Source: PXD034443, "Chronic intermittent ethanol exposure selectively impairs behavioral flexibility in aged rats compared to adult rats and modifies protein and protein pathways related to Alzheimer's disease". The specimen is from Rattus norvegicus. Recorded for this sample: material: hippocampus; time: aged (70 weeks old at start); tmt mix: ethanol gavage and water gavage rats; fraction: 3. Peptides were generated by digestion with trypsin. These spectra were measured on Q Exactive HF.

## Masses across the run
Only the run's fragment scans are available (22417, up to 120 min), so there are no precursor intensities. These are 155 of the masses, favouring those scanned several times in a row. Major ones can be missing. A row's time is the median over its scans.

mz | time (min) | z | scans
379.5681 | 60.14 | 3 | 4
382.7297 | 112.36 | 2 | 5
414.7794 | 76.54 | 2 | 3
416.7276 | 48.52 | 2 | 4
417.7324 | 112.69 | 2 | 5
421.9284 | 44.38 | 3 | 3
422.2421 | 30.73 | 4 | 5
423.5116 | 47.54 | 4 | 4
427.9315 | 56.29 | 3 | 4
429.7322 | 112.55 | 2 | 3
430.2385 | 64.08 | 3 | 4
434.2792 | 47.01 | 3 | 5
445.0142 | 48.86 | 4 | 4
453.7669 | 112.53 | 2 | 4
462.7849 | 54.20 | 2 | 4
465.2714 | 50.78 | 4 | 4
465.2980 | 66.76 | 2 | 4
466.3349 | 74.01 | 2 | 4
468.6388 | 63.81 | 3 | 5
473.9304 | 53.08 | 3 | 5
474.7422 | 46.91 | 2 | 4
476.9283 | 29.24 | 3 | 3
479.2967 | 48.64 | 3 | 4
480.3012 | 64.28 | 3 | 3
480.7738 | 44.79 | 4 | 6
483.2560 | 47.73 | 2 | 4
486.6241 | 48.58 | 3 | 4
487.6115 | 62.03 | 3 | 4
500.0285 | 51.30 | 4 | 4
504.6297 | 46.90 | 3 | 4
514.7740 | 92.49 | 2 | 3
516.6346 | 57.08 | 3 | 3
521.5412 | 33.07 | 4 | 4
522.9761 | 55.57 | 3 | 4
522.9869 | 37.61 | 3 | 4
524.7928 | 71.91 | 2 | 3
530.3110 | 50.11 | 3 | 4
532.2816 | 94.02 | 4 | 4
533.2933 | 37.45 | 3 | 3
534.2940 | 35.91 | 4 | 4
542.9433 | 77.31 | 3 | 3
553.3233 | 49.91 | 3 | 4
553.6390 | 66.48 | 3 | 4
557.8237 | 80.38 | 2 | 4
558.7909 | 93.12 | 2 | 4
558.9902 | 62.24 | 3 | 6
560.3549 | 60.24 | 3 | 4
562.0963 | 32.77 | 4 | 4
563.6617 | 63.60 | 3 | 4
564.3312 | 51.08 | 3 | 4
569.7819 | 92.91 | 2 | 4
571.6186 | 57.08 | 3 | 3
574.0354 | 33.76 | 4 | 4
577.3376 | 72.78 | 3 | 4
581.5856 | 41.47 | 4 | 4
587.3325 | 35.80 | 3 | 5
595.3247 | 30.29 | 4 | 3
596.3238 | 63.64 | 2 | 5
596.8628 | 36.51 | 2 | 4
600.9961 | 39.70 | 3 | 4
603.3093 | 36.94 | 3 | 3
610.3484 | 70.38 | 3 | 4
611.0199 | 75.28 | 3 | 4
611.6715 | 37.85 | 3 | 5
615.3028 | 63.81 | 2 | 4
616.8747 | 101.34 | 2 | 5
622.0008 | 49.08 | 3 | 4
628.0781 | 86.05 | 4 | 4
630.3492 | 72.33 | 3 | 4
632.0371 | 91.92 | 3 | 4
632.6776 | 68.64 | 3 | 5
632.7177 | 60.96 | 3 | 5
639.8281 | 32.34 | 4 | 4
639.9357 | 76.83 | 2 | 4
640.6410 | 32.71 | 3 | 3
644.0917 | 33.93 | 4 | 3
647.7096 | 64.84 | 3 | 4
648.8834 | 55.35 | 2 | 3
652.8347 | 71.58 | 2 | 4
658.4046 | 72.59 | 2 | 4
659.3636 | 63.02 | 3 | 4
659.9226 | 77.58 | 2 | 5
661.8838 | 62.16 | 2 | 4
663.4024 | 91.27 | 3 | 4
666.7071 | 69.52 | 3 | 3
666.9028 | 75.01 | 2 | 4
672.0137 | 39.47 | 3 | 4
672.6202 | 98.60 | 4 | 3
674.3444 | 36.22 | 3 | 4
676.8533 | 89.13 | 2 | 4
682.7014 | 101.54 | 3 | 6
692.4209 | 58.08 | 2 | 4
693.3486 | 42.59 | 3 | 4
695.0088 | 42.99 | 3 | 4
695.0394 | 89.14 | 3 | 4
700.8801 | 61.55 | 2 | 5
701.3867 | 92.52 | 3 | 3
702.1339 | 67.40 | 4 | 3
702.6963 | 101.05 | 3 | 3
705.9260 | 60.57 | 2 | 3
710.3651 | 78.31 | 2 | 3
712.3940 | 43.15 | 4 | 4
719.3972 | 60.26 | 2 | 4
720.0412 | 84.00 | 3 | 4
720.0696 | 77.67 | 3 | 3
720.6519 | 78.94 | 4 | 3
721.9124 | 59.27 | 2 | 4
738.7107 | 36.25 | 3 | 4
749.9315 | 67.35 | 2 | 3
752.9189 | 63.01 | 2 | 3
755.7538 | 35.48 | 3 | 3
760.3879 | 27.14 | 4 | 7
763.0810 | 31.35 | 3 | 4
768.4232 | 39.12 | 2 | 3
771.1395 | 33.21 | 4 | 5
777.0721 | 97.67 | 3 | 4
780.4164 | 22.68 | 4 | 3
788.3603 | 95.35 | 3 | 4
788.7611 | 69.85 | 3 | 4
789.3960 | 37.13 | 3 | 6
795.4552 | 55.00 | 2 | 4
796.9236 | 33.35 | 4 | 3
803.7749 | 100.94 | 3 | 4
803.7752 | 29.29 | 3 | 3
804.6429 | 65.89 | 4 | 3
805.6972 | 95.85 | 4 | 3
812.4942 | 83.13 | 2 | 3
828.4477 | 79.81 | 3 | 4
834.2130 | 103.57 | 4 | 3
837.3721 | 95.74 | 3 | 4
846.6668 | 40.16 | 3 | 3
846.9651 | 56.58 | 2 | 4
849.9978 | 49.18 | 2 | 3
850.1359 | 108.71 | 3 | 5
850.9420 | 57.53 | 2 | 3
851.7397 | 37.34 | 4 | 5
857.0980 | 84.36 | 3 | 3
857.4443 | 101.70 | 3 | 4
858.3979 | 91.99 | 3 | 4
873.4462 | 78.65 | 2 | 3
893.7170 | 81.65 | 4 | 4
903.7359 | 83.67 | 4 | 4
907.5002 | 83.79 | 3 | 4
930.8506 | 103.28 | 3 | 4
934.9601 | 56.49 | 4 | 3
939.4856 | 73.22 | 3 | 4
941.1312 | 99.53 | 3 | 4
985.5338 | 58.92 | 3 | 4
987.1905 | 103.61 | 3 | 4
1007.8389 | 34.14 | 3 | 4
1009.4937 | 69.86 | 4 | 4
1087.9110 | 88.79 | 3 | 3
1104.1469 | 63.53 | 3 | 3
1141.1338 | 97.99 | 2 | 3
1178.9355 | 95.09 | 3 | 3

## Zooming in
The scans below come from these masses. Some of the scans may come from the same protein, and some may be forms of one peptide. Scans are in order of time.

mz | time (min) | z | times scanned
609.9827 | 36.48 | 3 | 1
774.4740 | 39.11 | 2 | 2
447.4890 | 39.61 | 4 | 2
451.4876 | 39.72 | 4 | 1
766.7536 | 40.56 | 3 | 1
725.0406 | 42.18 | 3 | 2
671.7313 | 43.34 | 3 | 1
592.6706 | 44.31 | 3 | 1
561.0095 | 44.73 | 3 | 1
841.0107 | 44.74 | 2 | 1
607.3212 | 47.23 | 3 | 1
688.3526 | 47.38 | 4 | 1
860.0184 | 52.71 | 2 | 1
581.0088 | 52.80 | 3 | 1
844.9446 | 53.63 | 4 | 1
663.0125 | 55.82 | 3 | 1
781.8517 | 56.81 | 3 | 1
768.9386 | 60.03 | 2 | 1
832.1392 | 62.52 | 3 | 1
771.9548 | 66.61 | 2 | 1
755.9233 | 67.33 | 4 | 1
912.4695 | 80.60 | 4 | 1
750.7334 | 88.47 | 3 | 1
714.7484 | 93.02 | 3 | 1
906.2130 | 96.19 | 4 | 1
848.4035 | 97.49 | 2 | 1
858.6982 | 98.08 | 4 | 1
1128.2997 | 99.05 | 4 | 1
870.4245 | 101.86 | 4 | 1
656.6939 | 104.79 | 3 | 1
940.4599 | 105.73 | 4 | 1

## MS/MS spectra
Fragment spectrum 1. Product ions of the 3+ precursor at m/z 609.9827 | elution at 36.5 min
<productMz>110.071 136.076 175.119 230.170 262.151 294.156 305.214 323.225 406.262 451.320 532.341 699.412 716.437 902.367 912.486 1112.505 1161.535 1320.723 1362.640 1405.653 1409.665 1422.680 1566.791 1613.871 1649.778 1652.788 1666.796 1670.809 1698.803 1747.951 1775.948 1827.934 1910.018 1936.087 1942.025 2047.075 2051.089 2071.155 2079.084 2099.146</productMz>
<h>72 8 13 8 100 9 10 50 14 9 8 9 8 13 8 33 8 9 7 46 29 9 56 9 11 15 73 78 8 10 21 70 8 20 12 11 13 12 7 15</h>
Interpretation: [TMTpro]-TPGRPLSSYGMDSR [90%]
Protein: Dual specificity mitogen-activated protein kinase kinase 1 (Map2k1, Q01986)
Labelled peaks: y2 (262.15); precursor (1827.93); b12 (1566.79); y13-NH3 (1405.65); y10 (1112.51); b1 (406.26); y8 (902.37); y1 (175.12); cleaved tag (305.21); b10 (1320.72); y13 (1422.68); b4-NH3 (699.41); a3 (532.34); b4 (716.44); Imm-Y (136.08)

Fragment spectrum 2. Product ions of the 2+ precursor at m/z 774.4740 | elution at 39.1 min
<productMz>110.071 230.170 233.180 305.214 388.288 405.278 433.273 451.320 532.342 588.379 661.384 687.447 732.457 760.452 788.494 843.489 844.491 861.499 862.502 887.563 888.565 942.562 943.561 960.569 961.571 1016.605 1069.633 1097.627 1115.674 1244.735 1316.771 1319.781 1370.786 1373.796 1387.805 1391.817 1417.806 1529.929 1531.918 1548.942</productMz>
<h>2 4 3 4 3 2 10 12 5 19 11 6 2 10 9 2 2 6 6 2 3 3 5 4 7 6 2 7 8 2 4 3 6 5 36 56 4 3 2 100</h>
Interpretation: [TMTpro]-QVEVTVHK[TMTpro] [99%]
Protein: Plectin (Plec, P30427)
Labelled peaks: y2 (588.38); y1 (451.32); b3 (661.38); b4 (760.45); b1 (433.27); y4 (788.49); y7 (1115.67); b7 (1097.63); b5 M+1 (862.50); b5 (861.50); y3 (687.45); y6 (1016.61); b2 (532.34); b6 (960.57); cleaved tag (305.21); b6-H2O (942.56); y5 (887.56); a7 (1069.63); Imm-H (110.07); a1 (405.28); b5-H2O (843.49); a4 (732.46)

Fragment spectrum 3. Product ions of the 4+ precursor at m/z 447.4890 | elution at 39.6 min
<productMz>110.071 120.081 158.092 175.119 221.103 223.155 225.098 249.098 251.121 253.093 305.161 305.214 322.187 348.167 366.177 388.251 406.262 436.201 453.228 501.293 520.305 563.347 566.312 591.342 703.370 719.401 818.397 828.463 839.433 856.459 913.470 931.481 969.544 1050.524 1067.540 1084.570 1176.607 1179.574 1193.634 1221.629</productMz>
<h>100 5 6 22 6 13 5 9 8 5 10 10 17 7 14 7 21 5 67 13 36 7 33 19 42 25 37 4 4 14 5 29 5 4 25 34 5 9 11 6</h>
Interpretation: [TMTpro]-TNAQHLDHIMFR [99%]
Protein: Phosphoacetylglucosamine mutase (Pgm3, A6I1U8)
Labelled peaks: Imm-H (110.07); y3 (453.23); y5 (703.37); y6 (818.40); b2 (520.31); b7 (1084.57); y4 (566.31); y7 (931.48); b7-NH3 (1067.54); b4 (719.40); y1 (175.12); b1 (406.26); b3 (591.34); y2 (322.19); int HLD (366.18); b5 (856.46); a8 (1193.63); y2-NH3 (305.16); cleaved tag (305.21); y9-NH3 (1179.57); a3 (563.35); b8 (1221.63); y1-NH3 (158.09); b6 (969.54); Imm-F (120.08); int DH (253.09); y7-H2O (913.47); y3-NH3 (436.20); int DH-CO (225.10); b5-NH3 (839.43); a5 (828.46); y8-H2O (1050.52)

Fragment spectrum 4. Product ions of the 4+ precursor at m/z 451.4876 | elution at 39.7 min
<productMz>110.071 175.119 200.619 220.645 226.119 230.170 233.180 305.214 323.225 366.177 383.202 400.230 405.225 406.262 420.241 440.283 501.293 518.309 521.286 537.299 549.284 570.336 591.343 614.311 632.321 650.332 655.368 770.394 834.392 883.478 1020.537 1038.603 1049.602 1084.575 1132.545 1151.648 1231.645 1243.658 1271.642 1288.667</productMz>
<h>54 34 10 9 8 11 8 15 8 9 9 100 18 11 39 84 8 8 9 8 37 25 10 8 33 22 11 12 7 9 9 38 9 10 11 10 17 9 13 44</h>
Relative to scan 3, this peptide measures about 15.99 Da heavier. Shared peaks include scan 3's b1, b3, b7 and y1. Shifted by that mass: that scan's y6 to 834.39.
Interpretation: [TMTpro]-TNAQHLDHIM[Oxidation]FR [90%]
Protein: Phosphoacetylglucosamine mutase (Pgm3, A6I1U8)
Labelled peaks: Imm-H (110.07); y1 (175.12); y3-CH4SO (405.23); cleaved tag (305.21); y6-CH4SO (770.39); b1 (406.26); y5-CH4SO (655.37); b7 (1084.58); b3 (591.34); y8-CH4SO (1020.54); y7-CH4SO (883.48); y4-CH4SO (518.31); y6 (834.39)

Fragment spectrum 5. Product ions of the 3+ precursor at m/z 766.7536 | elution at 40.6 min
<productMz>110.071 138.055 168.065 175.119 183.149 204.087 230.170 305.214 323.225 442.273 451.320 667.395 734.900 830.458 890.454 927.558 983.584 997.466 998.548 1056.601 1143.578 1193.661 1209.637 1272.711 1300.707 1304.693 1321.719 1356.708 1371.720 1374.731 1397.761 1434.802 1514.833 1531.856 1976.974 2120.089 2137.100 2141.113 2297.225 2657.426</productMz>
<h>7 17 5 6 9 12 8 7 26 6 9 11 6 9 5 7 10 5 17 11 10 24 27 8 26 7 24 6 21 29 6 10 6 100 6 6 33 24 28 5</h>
Interpretation: [TMTpro]-K[TMTpro]MDSTEPAYSEK[TMTpro] [99%]
Protein: Elongation factor 1-alpha 2 (Eef1a2, P62632)
Labelled peaks: b6 (1300.71); y6 (998.55); y3 (667.40); b3 (983.58); y4 (830.46); y1 (451.32); a6 (1272.71); cleaved tag (305.21); b8(2+) (734.90); b7 (1397.76)

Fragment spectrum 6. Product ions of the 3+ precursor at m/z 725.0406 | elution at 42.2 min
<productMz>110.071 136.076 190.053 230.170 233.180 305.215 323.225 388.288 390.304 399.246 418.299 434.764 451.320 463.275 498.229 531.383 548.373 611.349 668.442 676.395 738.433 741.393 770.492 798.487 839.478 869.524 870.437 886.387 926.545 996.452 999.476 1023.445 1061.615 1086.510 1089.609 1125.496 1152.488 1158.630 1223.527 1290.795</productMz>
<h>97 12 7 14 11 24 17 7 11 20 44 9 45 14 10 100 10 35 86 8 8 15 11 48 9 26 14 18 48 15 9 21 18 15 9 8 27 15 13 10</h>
Interpretation: [TMTpro]-IIHEAGYSEEEC[Carbamidomethyl]K[TMTpro] [99%]
Protein: Guanine nucleotide-binding protein G(i) subunit alpha-1 (Gnai1, P10824)
Labelled peaks: b2 (531.38); Imm-H (110.07); b3 (668.44); y1 (451.32); b1 (418.30); y2 (611.35); cleaved tag (305.22); b4(2+) (399.25); b6(2+) (463.28); Imm-Y (136.08); a1 (390.30); b5(2+) (434.76)

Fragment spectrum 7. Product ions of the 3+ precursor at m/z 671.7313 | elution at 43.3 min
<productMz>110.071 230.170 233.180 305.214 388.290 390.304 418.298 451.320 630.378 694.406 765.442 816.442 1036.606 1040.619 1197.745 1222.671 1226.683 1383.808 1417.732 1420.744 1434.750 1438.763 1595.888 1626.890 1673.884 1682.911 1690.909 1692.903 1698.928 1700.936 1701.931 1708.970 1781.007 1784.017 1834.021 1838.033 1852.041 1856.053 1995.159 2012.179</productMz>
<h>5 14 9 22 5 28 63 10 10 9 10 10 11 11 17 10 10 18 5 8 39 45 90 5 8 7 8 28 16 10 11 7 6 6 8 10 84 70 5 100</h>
Interpretation: [TMTpro]-IPDADK[TMTpro]ANEK[TMTpro] [99%]
Protein: Heat shock protein 105 kDa (Hsph1, Q66HA8)
Labelled peaks: y9 (1595.89); b1 (418.30); a1 (390.30); cleaved tag (305.21); y7 (1383.81); y5 (1197.75); y1 (451.32); b5 (816.44); b3 (630.38); y4 (765.44); y3 (694.41)

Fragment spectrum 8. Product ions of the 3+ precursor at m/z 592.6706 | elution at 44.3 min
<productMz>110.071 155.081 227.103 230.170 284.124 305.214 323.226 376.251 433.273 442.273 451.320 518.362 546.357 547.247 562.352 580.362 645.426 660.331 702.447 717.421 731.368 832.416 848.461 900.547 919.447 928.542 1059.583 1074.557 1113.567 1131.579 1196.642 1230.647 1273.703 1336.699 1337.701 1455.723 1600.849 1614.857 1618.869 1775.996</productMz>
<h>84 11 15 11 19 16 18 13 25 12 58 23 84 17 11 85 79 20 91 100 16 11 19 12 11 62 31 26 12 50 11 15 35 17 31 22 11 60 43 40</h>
Interpretation: [TMTpro]-AGLVGPEMHEK[TMTpro] [99%]
Protein: Plectin (Plec, P30427)
Labelled peaks: y3 (717.42); b5 (702.45); y2 (580.36); b3 (546.36); Imm-H (110.07); b4 (645.43); b7 (928.54); y1 (451.32); y7 (1131.58); precursor (1776.00); b8 (1059.58); y6 (1074.56); b2 (433.27); a3 (518.36); int GPE (284.12); y4 (848.46); cleaved tag (305.21); y8 (1230.65); int PE (227.10); b1 (376.25); y7-H2O (1113.57); a7 (900.55); y2-H2O (562.35); b9 (1196.64); int GP (155.08)

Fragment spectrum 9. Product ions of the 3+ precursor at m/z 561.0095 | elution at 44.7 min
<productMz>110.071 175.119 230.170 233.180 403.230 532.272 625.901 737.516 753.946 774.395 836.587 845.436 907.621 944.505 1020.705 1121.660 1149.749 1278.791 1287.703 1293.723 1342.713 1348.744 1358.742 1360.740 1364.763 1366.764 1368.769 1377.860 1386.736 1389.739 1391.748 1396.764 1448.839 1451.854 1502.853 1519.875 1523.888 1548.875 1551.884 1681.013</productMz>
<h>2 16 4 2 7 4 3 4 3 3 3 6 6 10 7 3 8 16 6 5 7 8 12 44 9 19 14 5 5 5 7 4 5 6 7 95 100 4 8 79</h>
Interpretation: [TMTpro]-K[TMTpro]VALEEVER [99%]
Protein: Plectin (Plec, P30427)
Labelled peaks: precursor (1681.01); y1 (175.12); b6 (1278.79); y8 (944.51); b5 (1149.75); b4 (1020.71); y3 (403.23); b3 (907.62); y7 (845.44); b7 (1377.86); b1 (737.52); y4 (532.27); y6 (774.40); b2 (836.59)

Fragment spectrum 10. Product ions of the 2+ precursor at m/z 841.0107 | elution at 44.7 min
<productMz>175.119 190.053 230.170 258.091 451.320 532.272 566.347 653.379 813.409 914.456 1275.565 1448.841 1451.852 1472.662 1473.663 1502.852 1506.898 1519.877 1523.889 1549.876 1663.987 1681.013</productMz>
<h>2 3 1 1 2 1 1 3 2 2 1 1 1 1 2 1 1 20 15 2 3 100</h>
Interpretation: [TMTpro]-K[TMTpro]VALEEVER [90%]
Protein: Plectin (Plec, P30427)
Labelled peaks: precursor (1681.01); y1 (175.12); b8 (1506.90); y4 (532.27)

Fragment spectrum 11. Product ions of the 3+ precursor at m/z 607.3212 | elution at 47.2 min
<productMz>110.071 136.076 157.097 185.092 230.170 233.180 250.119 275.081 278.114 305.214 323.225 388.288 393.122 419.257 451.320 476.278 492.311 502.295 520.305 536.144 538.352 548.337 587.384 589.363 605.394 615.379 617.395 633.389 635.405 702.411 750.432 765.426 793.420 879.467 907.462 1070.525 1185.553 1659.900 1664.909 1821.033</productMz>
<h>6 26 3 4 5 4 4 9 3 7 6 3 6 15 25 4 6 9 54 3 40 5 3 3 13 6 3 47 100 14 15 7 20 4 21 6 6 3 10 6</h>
Interpretation: [TMTpro]-NTLC[Carbamidomethyl]NYDPSK[TMTpro] [99%]
Protein: Neurexophilin-1 (Nxph1, Q63366)
Labelled peaks: y3 (635.41); b2 (520.31); b3 (633.39); y2 (538.35); Imm-Y (136.08); y1 (451.32); b5 (907.46); b4 (793.42); b1 (419.26); y4 (750.43); a3 (605.39); int C[Carbamidomethyl]N (275.08); b2-H2O (502.30); cleaved tag (305.21); a4 (765.43); a2 (492.31); b7 (1185.55); b3-H2O (615.38); b6 (1070.53); int NY-CO (250.12); int PS (185.09); a5 (879.47); y3-H2O (617.40); int NY (278.11); int PS-CO (157.10)

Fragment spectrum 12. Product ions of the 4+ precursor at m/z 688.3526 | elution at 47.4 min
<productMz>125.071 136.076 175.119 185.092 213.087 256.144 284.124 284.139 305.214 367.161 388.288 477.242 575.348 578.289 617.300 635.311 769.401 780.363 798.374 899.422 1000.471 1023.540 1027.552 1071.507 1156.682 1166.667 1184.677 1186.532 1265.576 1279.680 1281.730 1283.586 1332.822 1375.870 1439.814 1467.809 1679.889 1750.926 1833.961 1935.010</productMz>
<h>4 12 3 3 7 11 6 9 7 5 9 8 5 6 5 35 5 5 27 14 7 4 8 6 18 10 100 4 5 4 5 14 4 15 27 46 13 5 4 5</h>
Interpretation: [TMTpro]-GSESSK[TMTpro]PWPDATTYGTGSASR [99%]
Protein: Thyroid hormone receptor-associated protein 3 (Thrap3, Q5M7V8)
Labelled peaks: b6 (1184.68); b8 (1467.81); y7 (635.31); y8 (798.37); a8 (1439.81); a6 (1156.68); y9 (899.42); y13 (1283.59); b10 (1679.89); Imm-Y (136.08); int PW-CO (256.14); b6-H2O (1166.67); int PW (284.14); y5 (477.24); cleaved tag (305.21); int PD (213.09); y10 (1000.47); int PDA (284.12); y11 (1071.51); y6 (578.29); b7 (1281.73); b13-H2O (1935.01); b11 (1750.93); y8-H2O (780.36); y7-H2O (617.30); y13-H2O (1265.58); y12 (1186.53); b12-H2O (1833.96); y1 (175.12); int PD-CO (185.09)

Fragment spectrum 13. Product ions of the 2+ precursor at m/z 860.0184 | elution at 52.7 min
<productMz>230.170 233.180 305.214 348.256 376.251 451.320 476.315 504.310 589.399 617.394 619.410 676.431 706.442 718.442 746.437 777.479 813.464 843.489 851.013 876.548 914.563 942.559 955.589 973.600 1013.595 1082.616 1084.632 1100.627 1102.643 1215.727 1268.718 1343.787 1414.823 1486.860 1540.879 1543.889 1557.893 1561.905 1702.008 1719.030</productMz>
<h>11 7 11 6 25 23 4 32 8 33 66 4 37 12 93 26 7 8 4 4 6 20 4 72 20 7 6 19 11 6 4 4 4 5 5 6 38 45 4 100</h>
Interpretation: [TMTpro]-AQLEPVASPAK[TMTpro] [99%]
Protein: Plectin (Plec, P30427)
Labelled peaks: precursor (1719.03); b4 (746.44); y7 (973.60); y3 (619.41); y4 (706.44); b3 (617.39); b2 (504.31); y5 (777.48); b1 (376.25); y1 (451.32); b6 (942.56); b7 (1013.60); b8 (1100.63); a4 (718.44); y8 (1102.64); cleaved tag (305.21); b5 (843.49); a3 (589.40); b8-H2O (1082.62); y9 (1215.73); a1 (348.26); y8-H2O (1084.63); a6 (914.56); y10 (1343.79); y6 (876.55); a2 (476.32); y7-H2O (955.59); precursor-H2O(2+) (851.01); b10 (1268.72)

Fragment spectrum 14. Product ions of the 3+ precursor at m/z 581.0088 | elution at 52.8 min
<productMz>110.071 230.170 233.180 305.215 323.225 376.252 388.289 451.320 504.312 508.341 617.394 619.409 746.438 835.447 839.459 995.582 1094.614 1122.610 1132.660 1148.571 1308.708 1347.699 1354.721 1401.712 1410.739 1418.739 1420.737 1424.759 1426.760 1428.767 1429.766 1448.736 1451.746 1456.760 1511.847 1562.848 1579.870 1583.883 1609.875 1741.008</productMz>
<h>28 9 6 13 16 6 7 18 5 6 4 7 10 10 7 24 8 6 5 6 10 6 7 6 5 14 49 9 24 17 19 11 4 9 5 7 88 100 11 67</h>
Interpretation: unassigned

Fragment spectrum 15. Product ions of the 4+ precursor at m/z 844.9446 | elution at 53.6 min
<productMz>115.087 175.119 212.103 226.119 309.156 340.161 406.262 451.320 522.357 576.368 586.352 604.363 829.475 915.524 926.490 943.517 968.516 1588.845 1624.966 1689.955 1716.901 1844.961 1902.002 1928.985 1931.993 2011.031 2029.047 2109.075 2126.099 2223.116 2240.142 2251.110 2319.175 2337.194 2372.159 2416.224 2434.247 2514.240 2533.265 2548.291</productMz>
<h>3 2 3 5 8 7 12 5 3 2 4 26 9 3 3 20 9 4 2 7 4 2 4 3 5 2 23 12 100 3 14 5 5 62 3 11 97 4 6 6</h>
Interpretation: [TMTpro]-TPTPQNPPNPPSQQSTLYRPPSSLAPGSR [99%]
Protein: Sidekick cell adhesion molecule 2 (Sdk2, A0A0G2K999)
Labelled peaks: y20 (2126.10); y23 (2434.25); y22 (2337.19); b3 (604.36); y19 (2029.05); b6 (943.52); y21 (2240.14); y20-NH3 (2109.08); b1 (406.26); y23-H2O (2416.22); b5 (829.48); y10 (968.52); int NPP (309.16); int PQN (340.16); y24 (2548.29); y22-H2O (2319.18); int PQ (226.12); y18 (1931.99); y15 (1588.85); b3-H2O (586.35); y16 (1716.90); int NP (212.10); y21-NH3 (2223.12); b6-NH3 (926.49); a6 (915.52); y17 (1844.96); a3 (576.37); y1 (175.12); y19-H2O (2011.03)

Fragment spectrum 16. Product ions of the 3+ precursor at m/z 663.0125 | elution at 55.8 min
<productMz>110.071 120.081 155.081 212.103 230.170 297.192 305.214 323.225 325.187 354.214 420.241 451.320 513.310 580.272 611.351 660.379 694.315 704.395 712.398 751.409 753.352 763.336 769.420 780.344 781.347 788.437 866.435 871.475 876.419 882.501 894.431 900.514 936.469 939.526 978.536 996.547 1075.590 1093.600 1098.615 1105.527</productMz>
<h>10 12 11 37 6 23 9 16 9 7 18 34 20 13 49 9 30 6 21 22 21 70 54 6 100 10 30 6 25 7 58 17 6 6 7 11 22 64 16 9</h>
Interpretation: [TMTpro]-DC[Carbamidomethyl]NSLPGGLGTC[Carbamidomethyl]K[TMTpro] [99%]
Protein: Ephrin type-A receptor 5 (Epha5, P54757)
Labelled peaks: b4 (781.35); b4-H2O (763.34); y8 (1093.60); b5 (894.43); y4 (769.42); y2 (611.35); int PGG (212.10); y1 (451.32); a5 (866.44); b3 (694.32); b5-H2O (876.42); y4-H2O (751.41); y8-H2O (1075.59); a4 (753.35); y3 (712.40); b1 (420.24); b2 (580.27); y7 (996.55); int PG (155.08); b8 (1105.53); int LPGG (325.19); cleaved tag (305.21); y7-H2O (978.54); y5 (882.50); y6 (939.53)
Likely co-fragmented peptide: [TMTpro]-AHFQTPTPVVTDTLR, 3+, precursor 663.04. Ions: b2 (513.31); b3 (660.38); y6 (704.40); b4 (788.44); y8 (900.51); y10 (1098.62)

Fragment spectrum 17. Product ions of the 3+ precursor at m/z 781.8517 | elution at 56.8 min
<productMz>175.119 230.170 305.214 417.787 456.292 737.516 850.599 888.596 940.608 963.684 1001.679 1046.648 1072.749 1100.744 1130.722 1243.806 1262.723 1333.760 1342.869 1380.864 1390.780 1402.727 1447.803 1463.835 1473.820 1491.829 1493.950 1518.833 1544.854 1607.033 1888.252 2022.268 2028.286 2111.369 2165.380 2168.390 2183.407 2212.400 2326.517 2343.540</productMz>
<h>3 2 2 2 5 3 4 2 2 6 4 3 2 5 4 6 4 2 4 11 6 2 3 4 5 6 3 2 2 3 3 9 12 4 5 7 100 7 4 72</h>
Interpretation: [TMTpro]-K[TMTpro]LIHLEIK[TMTpro]PAIR [99%]
Protein: Dual specificity mitogen-activated protein kinase kinase 1 (Map2k1, Q01986)
Labelled peaks: precursor (2343.54); y9 (1380.86); y8 (1243.81); b3 (963.68); b4 (1100.74); y4 (456.29); b2 (850.60); y7 (1130.72); y6 (1001.68); b6 (1342.87); y10 (1493.95); y11 (1607.03); y1 (175.12); b1 (737.52); b8 (1888.25); y5 (888.60); a4 (1072.75); cleaved tag (305.21)

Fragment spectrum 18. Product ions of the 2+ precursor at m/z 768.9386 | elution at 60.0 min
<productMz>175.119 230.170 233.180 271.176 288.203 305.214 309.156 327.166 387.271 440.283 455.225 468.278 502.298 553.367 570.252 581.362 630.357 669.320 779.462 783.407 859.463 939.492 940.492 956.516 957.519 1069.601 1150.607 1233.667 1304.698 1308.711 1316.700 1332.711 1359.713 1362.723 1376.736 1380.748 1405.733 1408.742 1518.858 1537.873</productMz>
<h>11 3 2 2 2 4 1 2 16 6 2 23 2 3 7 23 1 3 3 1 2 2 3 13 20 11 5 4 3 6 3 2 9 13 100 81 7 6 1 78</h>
Interpretation: [TMTpro]-YIPTQQDVLR [95%]
Protein: Guanine nucleotide-binding protein G(i) subunit alpha-1 (Gnai1, P10824) (or a close relative)
Labelled peaks: b2 (581.36); b1 (468.28); y3 (387.27); y8 (956.52); y9 (1069.60); y1 (175.12); int PTQQD (570.25); a1 (440.28); b7 (1150.61); cleaved tag (305.21); a2 (553.37); b4 (779.46); int PTQQDV (669.32); y8-NH3 M+1 (940.49); y2 (288.20); y8-NH3 (939.49); y2-NH3 (271.18); y4 (502.30); int PTQQ (455.23); y7 (859.46); int PTQ (327.17); y5 (630.36); int PTQ-H2O (309.16)

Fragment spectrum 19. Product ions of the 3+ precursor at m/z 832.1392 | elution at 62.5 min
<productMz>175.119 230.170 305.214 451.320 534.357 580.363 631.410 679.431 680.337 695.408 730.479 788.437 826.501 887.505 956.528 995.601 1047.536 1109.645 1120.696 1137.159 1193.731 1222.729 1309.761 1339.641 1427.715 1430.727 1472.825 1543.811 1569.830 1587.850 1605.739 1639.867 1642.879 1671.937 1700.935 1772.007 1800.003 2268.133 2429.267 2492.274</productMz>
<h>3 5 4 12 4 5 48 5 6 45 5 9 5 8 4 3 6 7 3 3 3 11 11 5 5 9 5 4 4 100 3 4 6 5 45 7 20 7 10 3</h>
Interpretation: [TMTpro]-EK[TMTpro]ENLSYDLVPM[Oxidation]K[TMTpro] [99%]
Protein: Heat shock protein 105 kDa (Hsph1, Q66HA8)
Labelled peaks: b8 (1587.85); y3-CH4SO (631.41); b9 (1700.94); y3 (695.41); b10 (1800.00); y1 (451.32); b6 (1309.76); b5 (1222.73); b4 (1109.65); a10 (1772.01); b7 (1472.83); y4-CH4SO (730.48); cleaved tag (305.21); b8-H2O (1569.83); y2-CH4SO (534.36); b3 (995.60)

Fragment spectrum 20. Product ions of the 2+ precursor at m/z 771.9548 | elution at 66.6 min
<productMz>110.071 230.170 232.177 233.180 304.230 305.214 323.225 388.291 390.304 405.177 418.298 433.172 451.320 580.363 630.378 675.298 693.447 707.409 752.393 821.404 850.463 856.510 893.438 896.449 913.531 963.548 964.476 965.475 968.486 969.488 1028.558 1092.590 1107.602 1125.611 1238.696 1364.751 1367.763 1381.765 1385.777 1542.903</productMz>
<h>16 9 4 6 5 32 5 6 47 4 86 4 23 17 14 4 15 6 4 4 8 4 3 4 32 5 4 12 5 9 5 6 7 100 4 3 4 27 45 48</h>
Interpretation: [TMTpro]-IPDGYLEK[TMTpro] [99%]
Protein: Cyclin-dependent kinase 17 (Cdk17, O35831)
Labelled peaks: y7 (1125.61); b1 (418.30); precursor (1542.90); a1 (390.30); cleaved tag (305.21); y5 (913.53); y1 (451.32); y2 (580.36); y3 (693.45); b3 (630.38); b5 (850.46); y7-H2O (1107.60); b7 (1092.59); b6 (963.55); y6 (1028.56); y4 (856.51); int PDGYLE (675.30); int PDGY (433.17)

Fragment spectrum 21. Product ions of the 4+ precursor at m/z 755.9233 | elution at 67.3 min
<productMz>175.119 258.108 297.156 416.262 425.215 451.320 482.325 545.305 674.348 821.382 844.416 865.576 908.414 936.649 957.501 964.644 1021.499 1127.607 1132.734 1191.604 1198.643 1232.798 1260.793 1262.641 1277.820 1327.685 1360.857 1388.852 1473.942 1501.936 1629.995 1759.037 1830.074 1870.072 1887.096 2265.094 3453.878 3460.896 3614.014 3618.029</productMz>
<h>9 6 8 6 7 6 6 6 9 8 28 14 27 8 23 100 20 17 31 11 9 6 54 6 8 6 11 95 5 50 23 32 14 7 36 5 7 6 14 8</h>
Interpretation: [TMTpro]-QK[TMTpro]VPAQQLQEAGILSM[Oxidation]EELQR [99%]
Protein: Plectin (Plec, P30427)
Labelled peaks: b3 (964.64); b7 (1388.85); b6 (1260.79); b8 (1501.94); b12 (1887.10); b10 (1759.04); b5 (1132.73); y7-CH4SO (844.42); y7 (908.41); y8-CH4SO (957.50); b9 (1630.00); y8 (1021.50); y10-CH4SO (1127.61); b11 (1830.07); b2 (865.58); y10 (1191.60); a7 (1360.86); y5 (674.35); y11-CH4SO (1198.64); y1 (175.12); a3 (936.65); y6 (821.38); int PAQ (297.16); int PAQQ (425.22); b12-NH3 (1870.07); y12-CH4SO (1327.69); int QE (258.11); y4 (545.31); y3 (416.26); a6 (1232.80); y11 (1262.64); a8 (1473.94)

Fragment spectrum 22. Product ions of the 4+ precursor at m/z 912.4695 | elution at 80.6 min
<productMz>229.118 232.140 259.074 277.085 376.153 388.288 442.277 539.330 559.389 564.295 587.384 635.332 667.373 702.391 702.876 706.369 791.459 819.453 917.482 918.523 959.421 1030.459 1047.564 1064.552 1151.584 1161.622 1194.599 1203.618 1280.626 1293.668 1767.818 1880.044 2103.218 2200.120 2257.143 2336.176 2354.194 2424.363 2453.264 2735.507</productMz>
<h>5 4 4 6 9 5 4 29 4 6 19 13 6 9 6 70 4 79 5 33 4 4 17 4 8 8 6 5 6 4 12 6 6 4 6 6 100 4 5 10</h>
Interpretation: [TMTpro]-SGDAAIVEM[Oxidation]VPGK[TMTpro]PMC[Carbamidomethyl]VESFSQYPPLGR [99%]
Protein: Elongation factor 1-alpha 2 (Eef1a2, P62632)
Labelled peaks: y18 (2354.19); b6 (819.45); b5 (706.37); b7 (918.52); y5 (539.33); int PGK[TMTpro] (587.38); b8 (1047.56); b4 (635.33); y15 (1767.82); y6 (702.39); int VEM[Oxidation] (376.15); y10 (1151.58); b3 (564.30); int EM[Oxidation] (277.09); b9 (1194.60); b13 (1880.04); y18-H2O (2336.18); y17 (2257.14); y11 (1280.63); int VE (229.12); y19 (2453.26); y8 (917.48); y4 (442.28); y9 (1064.55); y16 (2200.12); b10 (1293.67); a6 (791.46); y2 (232.14); int EM[Oxidation]-H2O (259.07)

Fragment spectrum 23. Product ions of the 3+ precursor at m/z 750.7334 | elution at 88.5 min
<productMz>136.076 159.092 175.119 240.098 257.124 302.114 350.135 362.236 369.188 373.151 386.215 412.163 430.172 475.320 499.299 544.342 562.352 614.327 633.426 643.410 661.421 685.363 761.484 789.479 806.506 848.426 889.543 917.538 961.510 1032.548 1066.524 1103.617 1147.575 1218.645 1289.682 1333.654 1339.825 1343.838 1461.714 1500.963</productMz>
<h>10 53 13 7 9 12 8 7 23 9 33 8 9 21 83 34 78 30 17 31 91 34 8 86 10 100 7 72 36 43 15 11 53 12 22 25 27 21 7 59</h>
Interpretation: [TMTpro]-GLSVQQWDAIYADLPNR [99%]
Protein: Phosphoacetylglucosamine mutase (Pgm3, A6I1U8)
Labelled peaks: y7 (848.43); b4 (661.42); b5 (789.48); y4 (499.30); b3 (562.35); b6 (917.54); Imm-W (159.09); y10 (1147.58); y9 (1032.55); y8 (961.51); b3-H2O (544.34); y6 (685.36); y3 (386.22); b4-H2O (643.41); y5 (614.33); y11 (1333.65); y3-NH3 (369.19); b9 (1289.68); b2 (475.32); a4 (633.43); y1 (175.12); int WD (302.11); b8 (1218.65); b7 (1103.62); Imm-Y (136.08); int QQ (257.12); int QWD (430.17); int WDA (373.15); int YAD (350.14); a5 (761.48); y12 (1461.71); a6 (889.54); b1 (362.24)

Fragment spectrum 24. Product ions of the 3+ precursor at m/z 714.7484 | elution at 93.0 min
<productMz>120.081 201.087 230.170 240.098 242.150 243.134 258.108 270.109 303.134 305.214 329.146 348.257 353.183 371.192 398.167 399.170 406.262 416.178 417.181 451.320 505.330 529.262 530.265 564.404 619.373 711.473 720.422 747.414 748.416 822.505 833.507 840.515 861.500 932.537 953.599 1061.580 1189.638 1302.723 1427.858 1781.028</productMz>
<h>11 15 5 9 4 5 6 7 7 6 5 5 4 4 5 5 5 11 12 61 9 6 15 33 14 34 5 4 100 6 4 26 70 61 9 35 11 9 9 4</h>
Interpretation: [TMTpro]-TVNELAEQLEFIK[TMTpro] [99%]
Protein: Laminin subunit beta-1 (Lamb1, A0A8I5ZQ25)
Labelled peaks: b4 (748.42); b5 (861.50); y1 (451.32); b6 (932.54); b7 (1061.58); y3 (711.47); y2 (564.40); y4 (840.52); int AE (201.09); b3 (619.37); b8 (1189.64); Imm-F (120.08); b9 (1302.72); y5 (953.60); b2 (505.33); int EQ-H2O (240.10); int EQ (258.11); y4-H2O (822.51); cleaved tag (305.21); int AEQ (329.15); int EL (243.13); b1 (406.26); a4 (720.42); int EQL (371.19); a5 (833.51); int QL (242.15); int EQL-H2O (353.18)

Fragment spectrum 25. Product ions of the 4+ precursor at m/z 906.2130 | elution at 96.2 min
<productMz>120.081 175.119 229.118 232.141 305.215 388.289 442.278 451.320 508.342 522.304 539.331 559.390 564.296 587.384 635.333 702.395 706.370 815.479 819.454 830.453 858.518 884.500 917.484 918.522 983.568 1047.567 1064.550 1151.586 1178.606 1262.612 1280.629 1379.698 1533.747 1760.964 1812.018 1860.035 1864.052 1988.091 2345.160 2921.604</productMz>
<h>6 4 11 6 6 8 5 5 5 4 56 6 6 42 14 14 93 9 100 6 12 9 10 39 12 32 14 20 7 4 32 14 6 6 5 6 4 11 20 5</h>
Compared with scan 22, this peptide measures about 25.03 Da lighter. The peaks in common include that scan's y2, y4, y5, y6, y8, y9, y10 and y11.
Interpretation: [TMTpro]-SGDAAIVEMVPGK[TMTpro]PMC[Trioxidation]VESFSQYPPLGR [85%]; another sequence or form [15%]
Protein: Elongation factor 1-alpha 2 (Eef1a2, P62632)
Labelled peaks: b6 (819.45); b5 (706.37); y5 (539.33); int PGK[TMTpro] (587.38); b7 (918.52); b8 (1047.57); y11 (1280.63); y18 (2345.16); y10 (1151.59); y6 (702.40); y9 (1064.55); b4 (635.33); y12 (1379.70); int VE (229.12); y8 (917.48); int PGK[TMTpro]PM (815.48); b9 (1178.61); cleaved tag (305.22); b23-NH3(2+) (1533.75); y2 (232.14); y7 (830.45); Imm-F (120.08); b3 (564.30); y4 (442.28); y11-H2O (1262.61); y1 (175.12); y5-NH3 (522.30); b13 (1864.05)

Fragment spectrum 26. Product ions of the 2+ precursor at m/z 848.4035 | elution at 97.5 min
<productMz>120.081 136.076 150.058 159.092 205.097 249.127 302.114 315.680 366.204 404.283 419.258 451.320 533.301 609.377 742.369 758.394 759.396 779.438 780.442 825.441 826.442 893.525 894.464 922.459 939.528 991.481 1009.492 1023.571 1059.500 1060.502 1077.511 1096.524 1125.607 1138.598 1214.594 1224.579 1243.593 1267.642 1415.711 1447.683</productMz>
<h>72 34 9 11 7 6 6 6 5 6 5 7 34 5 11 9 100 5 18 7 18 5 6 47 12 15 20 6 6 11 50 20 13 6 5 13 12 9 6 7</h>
Interpretation: [TMTpro]-NNPEYSSFFGVM [99%]
Protein: V-type proton ATPase 16 kDa proteolipid subunit c (Atp6v0c, P63081)
Labelled peaks: b4 (759.40); Imm-F (120.08); b5 (922.46); b2 (533.30); Imm-Y (136.08); b6 (1009.49); b7 (1096.52); b6-H2O (991.48); b8 (1243.59); b4-NH3 (742.37); y1 (150.06); b10 (1447.68); int FG (205.10); y2 (249.13); a5 (894.46); b1 (419.26)

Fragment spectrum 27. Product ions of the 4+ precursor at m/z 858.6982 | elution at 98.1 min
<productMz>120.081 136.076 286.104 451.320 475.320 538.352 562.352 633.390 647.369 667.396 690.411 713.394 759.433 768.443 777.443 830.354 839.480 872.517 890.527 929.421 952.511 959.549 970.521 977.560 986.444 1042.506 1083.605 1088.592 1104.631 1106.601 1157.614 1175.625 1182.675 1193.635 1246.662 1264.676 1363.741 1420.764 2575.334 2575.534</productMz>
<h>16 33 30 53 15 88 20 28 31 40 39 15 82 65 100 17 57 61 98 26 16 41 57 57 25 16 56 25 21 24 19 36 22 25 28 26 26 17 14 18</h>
Interpretation: [TMTpro]-GLSAGSLSESAVGPVEAC[Carbamidomethyl]C[Carbamidomethyl]LVIMATESK[TMTpro] [99%]
Protein: CCM2 scaffold protein (Ccm2, A0A8I5ZT10)
Labelled peaks: b6 (777.44); b7 (890.53); y2 (538.35); b6-H2O (759.43); y4 (768.44); b7-H2O (872.52); y5 (839.48); y6 (970.52); b8 (977.56); y7 (1083.61); y1 (451.32); b8-H2O (959.55); y3 (667.40); b5 (690.41); b10-H2O (1175.63); b4 (633.39); b11-H2O (1246.66); b12 (1363.74); b11 (1264.68); b10 (1193.64); b9-H2O (1088.59); b9 (1106.60); y8 (1182.68); b3 (562.35); b13 (1420.76); y6-H2O (952.51); b2 (475.32)

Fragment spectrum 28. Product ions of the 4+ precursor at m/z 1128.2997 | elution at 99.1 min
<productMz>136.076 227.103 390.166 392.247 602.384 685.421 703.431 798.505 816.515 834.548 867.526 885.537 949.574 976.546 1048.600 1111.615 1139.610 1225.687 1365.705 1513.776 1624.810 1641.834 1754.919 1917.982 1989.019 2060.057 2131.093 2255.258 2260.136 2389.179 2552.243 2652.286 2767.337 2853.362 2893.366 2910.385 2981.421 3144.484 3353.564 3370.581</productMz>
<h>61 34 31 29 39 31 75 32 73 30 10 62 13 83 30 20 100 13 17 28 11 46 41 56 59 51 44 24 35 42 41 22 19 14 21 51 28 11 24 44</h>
Interpretation: [TMTpro]-SPLTIC[Carbamidomethyl]YPEYAGSNTYEEAAAYIQC[Carbamidomethyl]QFEDLNK[TMTpro]R [99%]
Protein: Guanine nucleotide-binding protein G(i) subunit alpha-1 (Gnai1, P10824)
Labelled peaks: b7 (1139.61); b6 (976.55); b4 (703.43); b5 (816.52); Imm-Y (136.08); y13 (1989.02); y12 (1917.98); y14 (2060.06); y10 (1641.83); y15 (2131.09); y17 (2389.18); y11 (1754.92); y18 (2552.24); b3 (602.38); y16 (2260.14); int PE (227.10); b5-H2O (798.51); b4-H2O (685.42); int YPE (390.17); y4 (834.55); b1 (392.25); y9 (1513.78); y26-H2O (3353.56); y22-H2O (2893.37); a7 (1111.62); y20 (2767.34); b9 (1365.71); y5 (949.57); y7 (1225.69); y10-NH3 (1624.81)

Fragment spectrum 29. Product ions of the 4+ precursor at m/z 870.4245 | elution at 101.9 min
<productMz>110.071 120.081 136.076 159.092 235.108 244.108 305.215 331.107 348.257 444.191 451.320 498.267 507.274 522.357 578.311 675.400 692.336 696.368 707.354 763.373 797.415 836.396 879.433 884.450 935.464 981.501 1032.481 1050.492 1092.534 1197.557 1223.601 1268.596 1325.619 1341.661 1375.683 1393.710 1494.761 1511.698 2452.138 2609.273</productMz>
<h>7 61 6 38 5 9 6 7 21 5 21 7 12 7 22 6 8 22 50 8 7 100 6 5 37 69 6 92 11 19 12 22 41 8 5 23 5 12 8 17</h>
Interpretation: [TMTpro]-SDAEEVDFAGWLC[Carbamidomethyl]STIGLNQPSTPTHAASI [99%]
Protein: Dual specificity mitogen-activated protein kinase kinase 1 (Map2k1, Q01986)
Labelled peaks: b5 (836.40); b7 (1050.49); y10 (981.50); Imm-F (120.08); b4 (707.35); b10 (1325.62); Imm-W (159.09); b6 (935.46); y14 (1393.71); b9 (1268.60); b3 (578.31); y7 (696.37); b8 (1197.56); b11 (1511.70); y12 (1223.60); b2 (507.27); y11-NH3 (1092.53); int GW (244.11); Imm-H (110.07); y8 (797.42); y5 (498.27); cleaved tag (305.22); b7-H2O (1032.48); y9 (884.45)

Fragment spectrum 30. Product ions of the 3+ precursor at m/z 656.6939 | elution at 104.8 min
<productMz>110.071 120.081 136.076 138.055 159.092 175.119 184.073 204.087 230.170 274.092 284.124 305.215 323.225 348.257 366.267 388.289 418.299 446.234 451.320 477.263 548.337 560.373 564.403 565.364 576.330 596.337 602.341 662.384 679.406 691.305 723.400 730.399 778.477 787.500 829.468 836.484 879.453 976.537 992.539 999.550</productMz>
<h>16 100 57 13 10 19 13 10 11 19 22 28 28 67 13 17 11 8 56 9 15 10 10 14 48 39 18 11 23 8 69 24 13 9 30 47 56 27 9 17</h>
Interpretation: [TMTpro]-GFSPADIFVQWLQR [99%]
Protein: Igh-6 protein (Igh-6, Q569B3)
Labelled peaks: Imm-F (120.08); b6 (879.45); b3 (596.34); y6 (829.47); cleaved tag (305.22); y7 (976.54); y5 (730.40); int PAD (284.12); y1 (175.12); y4 (602.34); Imm-W (159.09); b7 (992.54)

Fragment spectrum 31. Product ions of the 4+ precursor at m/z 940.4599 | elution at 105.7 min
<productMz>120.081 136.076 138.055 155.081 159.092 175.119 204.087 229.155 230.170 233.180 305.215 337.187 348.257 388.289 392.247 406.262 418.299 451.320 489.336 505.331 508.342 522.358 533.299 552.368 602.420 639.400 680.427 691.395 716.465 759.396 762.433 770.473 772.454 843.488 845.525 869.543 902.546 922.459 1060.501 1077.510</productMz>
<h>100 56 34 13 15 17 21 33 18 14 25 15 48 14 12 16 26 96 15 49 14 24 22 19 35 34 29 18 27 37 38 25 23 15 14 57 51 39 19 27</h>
Against scan 26, this peptide measures about 2063.02 Da heavier. The peaks in common include that scan's b2, b4 and b5.
Interpretation: [TMTpro]-NNPEYSSFFGVMGASSAMVFSAMGAAYGTAK[TMTpro] [60%]; another sequence or form [40%]
Protein: V-type proton ATPase 16 kDa proteolipid subunit c (Atp6v0c, P63081), if the peptide is right
Labelled peaks: Imm-F (120.08); y1 (451.32); Imm-Y (136.08); y2-NH3 (505.33); b5 (922.46); b4 (759.40); y4 (680.43); cleaved tag (305.22); y2 (522.36); b2 (533.30); y5 (843.49)

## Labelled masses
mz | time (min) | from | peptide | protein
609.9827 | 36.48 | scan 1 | [TMTpro]-TPGRPLSSYGMDSR | Map2k1
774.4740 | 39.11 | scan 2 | [TMTpro]-QVEVTVHK[TMTpro] | Plec
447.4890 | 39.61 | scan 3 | [TMTpro]-TNAQHLDHIMFR | Pgm3
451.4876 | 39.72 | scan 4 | [TMTpro]-TNAQHLDHIM[Oxidation]FR | Pgm3
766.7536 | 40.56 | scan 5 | [TMTpro]-K[TMTpro]MDSTEPAYSEK[TMTpro] | Eef1a2
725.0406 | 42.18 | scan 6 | [TMTpro]-IIHEAGYSEEEC[Carbamidomethyl]K[TMTpro] | Gnai1
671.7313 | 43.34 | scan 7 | [TMTpro]-IPDADK[TMTpro]ANEK[TMTpro] | Hsph1
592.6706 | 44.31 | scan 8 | [TMTpro]-AGLVGPEMHEK[TMTpro] | Plec
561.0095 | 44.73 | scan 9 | [TMTpro]-K[TMTpro]VALEEVER | Plec
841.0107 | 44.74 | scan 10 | [TMTpro]-K[TMTpro]VALEEVER | Plec
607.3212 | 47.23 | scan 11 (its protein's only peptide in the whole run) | [TMTpro]-NTLC[Carbamidomethyl]NYDPSK[TMTpro] | Nxph1 (rests on one peptide)
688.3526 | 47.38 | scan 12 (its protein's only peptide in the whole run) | [TMTpro]-GSESSK[TMTpro]PWPDATTYGTGSASR | Thrap3 (rests on one peptide)
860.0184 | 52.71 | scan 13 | [TMTpro]-AQLEPVASPAK[TMTpro] | Plec
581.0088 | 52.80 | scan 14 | unlabelled | -
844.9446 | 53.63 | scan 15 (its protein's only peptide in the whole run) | [TMTpro]-TPTPQNPPNPPSQQSTLYRPPSSLAPGSR | Sdk2 (rests on one peptide)
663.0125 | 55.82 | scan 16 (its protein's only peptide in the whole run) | [TMTpro]-DC[Carbamidomethyl]NSLPGGLGTC[Carbamidomethyl]K[TMTpro] | Epha5 (rests on one peptide)
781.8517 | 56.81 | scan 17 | [TMTpro]-K[TMTpro]LIHLEIK[TMTpro]PAIR | Map2k1
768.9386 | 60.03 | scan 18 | [TMTpro]-YIPTQQDVLR | Gnai1 (or a close relative)
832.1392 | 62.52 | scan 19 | [TMTpro]-EK[TMTpro]ENLSYDLVPM[Oxidation]K[TMTpro] | Hsph1
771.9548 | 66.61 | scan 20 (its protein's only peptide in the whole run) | [TMTpro]-IPDGYLEK[TMTpro] | Cdk17 (rests on one peptide)
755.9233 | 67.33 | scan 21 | [TMTpro]-QK[TMTpro]VPAQQLQEAGILSM[Oxidation]EELQR | Plec
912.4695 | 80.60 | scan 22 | [TMTpro]-SGDAAIVEM[Oxidation]VPGK[TMTpro]PMC[Carbamidomethyl]VESFSQYPPLGR | Eef1a2
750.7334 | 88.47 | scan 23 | [TMTpro]-GLSVQQWDAIYADLPNR | Pgm3
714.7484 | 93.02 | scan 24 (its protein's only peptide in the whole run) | [TMTpro]-TVNELAEQLEFIK[TMTpro] | Lamb1 (rests on one peptide)
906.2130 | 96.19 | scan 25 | [TMTpro]-SGDAAIVEMVPGK[TMTpro]PMC[Trioxidation]VESFSQYPPLGR | Eef1a2
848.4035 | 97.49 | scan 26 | [TMTpro]-NNPEYSSFFGVM | Atp6v0c
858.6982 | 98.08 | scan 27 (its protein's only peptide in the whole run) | [TMTpro]-GLSAGSLSESAVGPVEAC[Carbamidomethyl]C[Carbamidomethyl]LVIMATESK[TMTpro] | Ccm2 (rests on one peptide)
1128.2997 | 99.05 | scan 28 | [TMTpro]-SPLTIC[Carbamidomethyl]YPEYAGSNTYEEAAAYIQC[Carbamidomethyl]QFEDLNK[TMTpro]R | Gnai1
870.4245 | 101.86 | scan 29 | [TMTpro]-SDAEEVDFAGWLC[Carbamidomethyl]STIGLNQPSTPTHAASI | Map2k1
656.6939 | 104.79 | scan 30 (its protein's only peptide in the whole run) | [TMTpro]-GFSPADIFVQWLQR | Igh-6 (rests on one peptide)
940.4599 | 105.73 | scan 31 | [TMTpro]-NNPEYSSFFGVMGASSAMVFSAMGAAYGTAK[TMTpro] (uncertain) | Atp6v0c, if the peptide is right

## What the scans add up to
- Scans 1, 17 and 29: 3 peptides of Dual specificity mitogen-activated protein kinase kinase 1 (Map2k1, Q01986). These scans cover residues 97-108, 292-305 and 364-393 of its 393 residues.
- Scans 2, 8, 9, 10, 13 and 21: 5 peptides of Plectin (Plec, P30427). These scans cover residues 957-964, 1431-1441, 2145-2153, 2791-2811 and 3224-3234 of its 4687 residues.
- Scans 3, 4 and 23: 2 peptides of Phosphoacetylglucosamine mutase (Pgm3, A6I1U8). These scans cover residues 30-41 and 434-450 of its 552 residues.
- Scans 5, 22 and 25: 2 peptides of Elongation factor 1-alpha 2 (Eef1a2, P62632). These scans cover residues 154-165 and 396-423 of its 463 residues.
- Scans 6, 18 and 28: 3 peptides of Guanine nucleotide-binding protein G(i) subunit alpha-1 (Gnai1, P10824). These scans cover residues 55-67, 167-176 and 281-313 of its 354 residues. 1 of the peptides could also come from a close relative.
- Scans 7 and 19: 2 peptides of Heat shock protein 105 kDa (Hsph1, Q66HA8). These scans cover residues 83-95 and 568-577 of its 858 residues.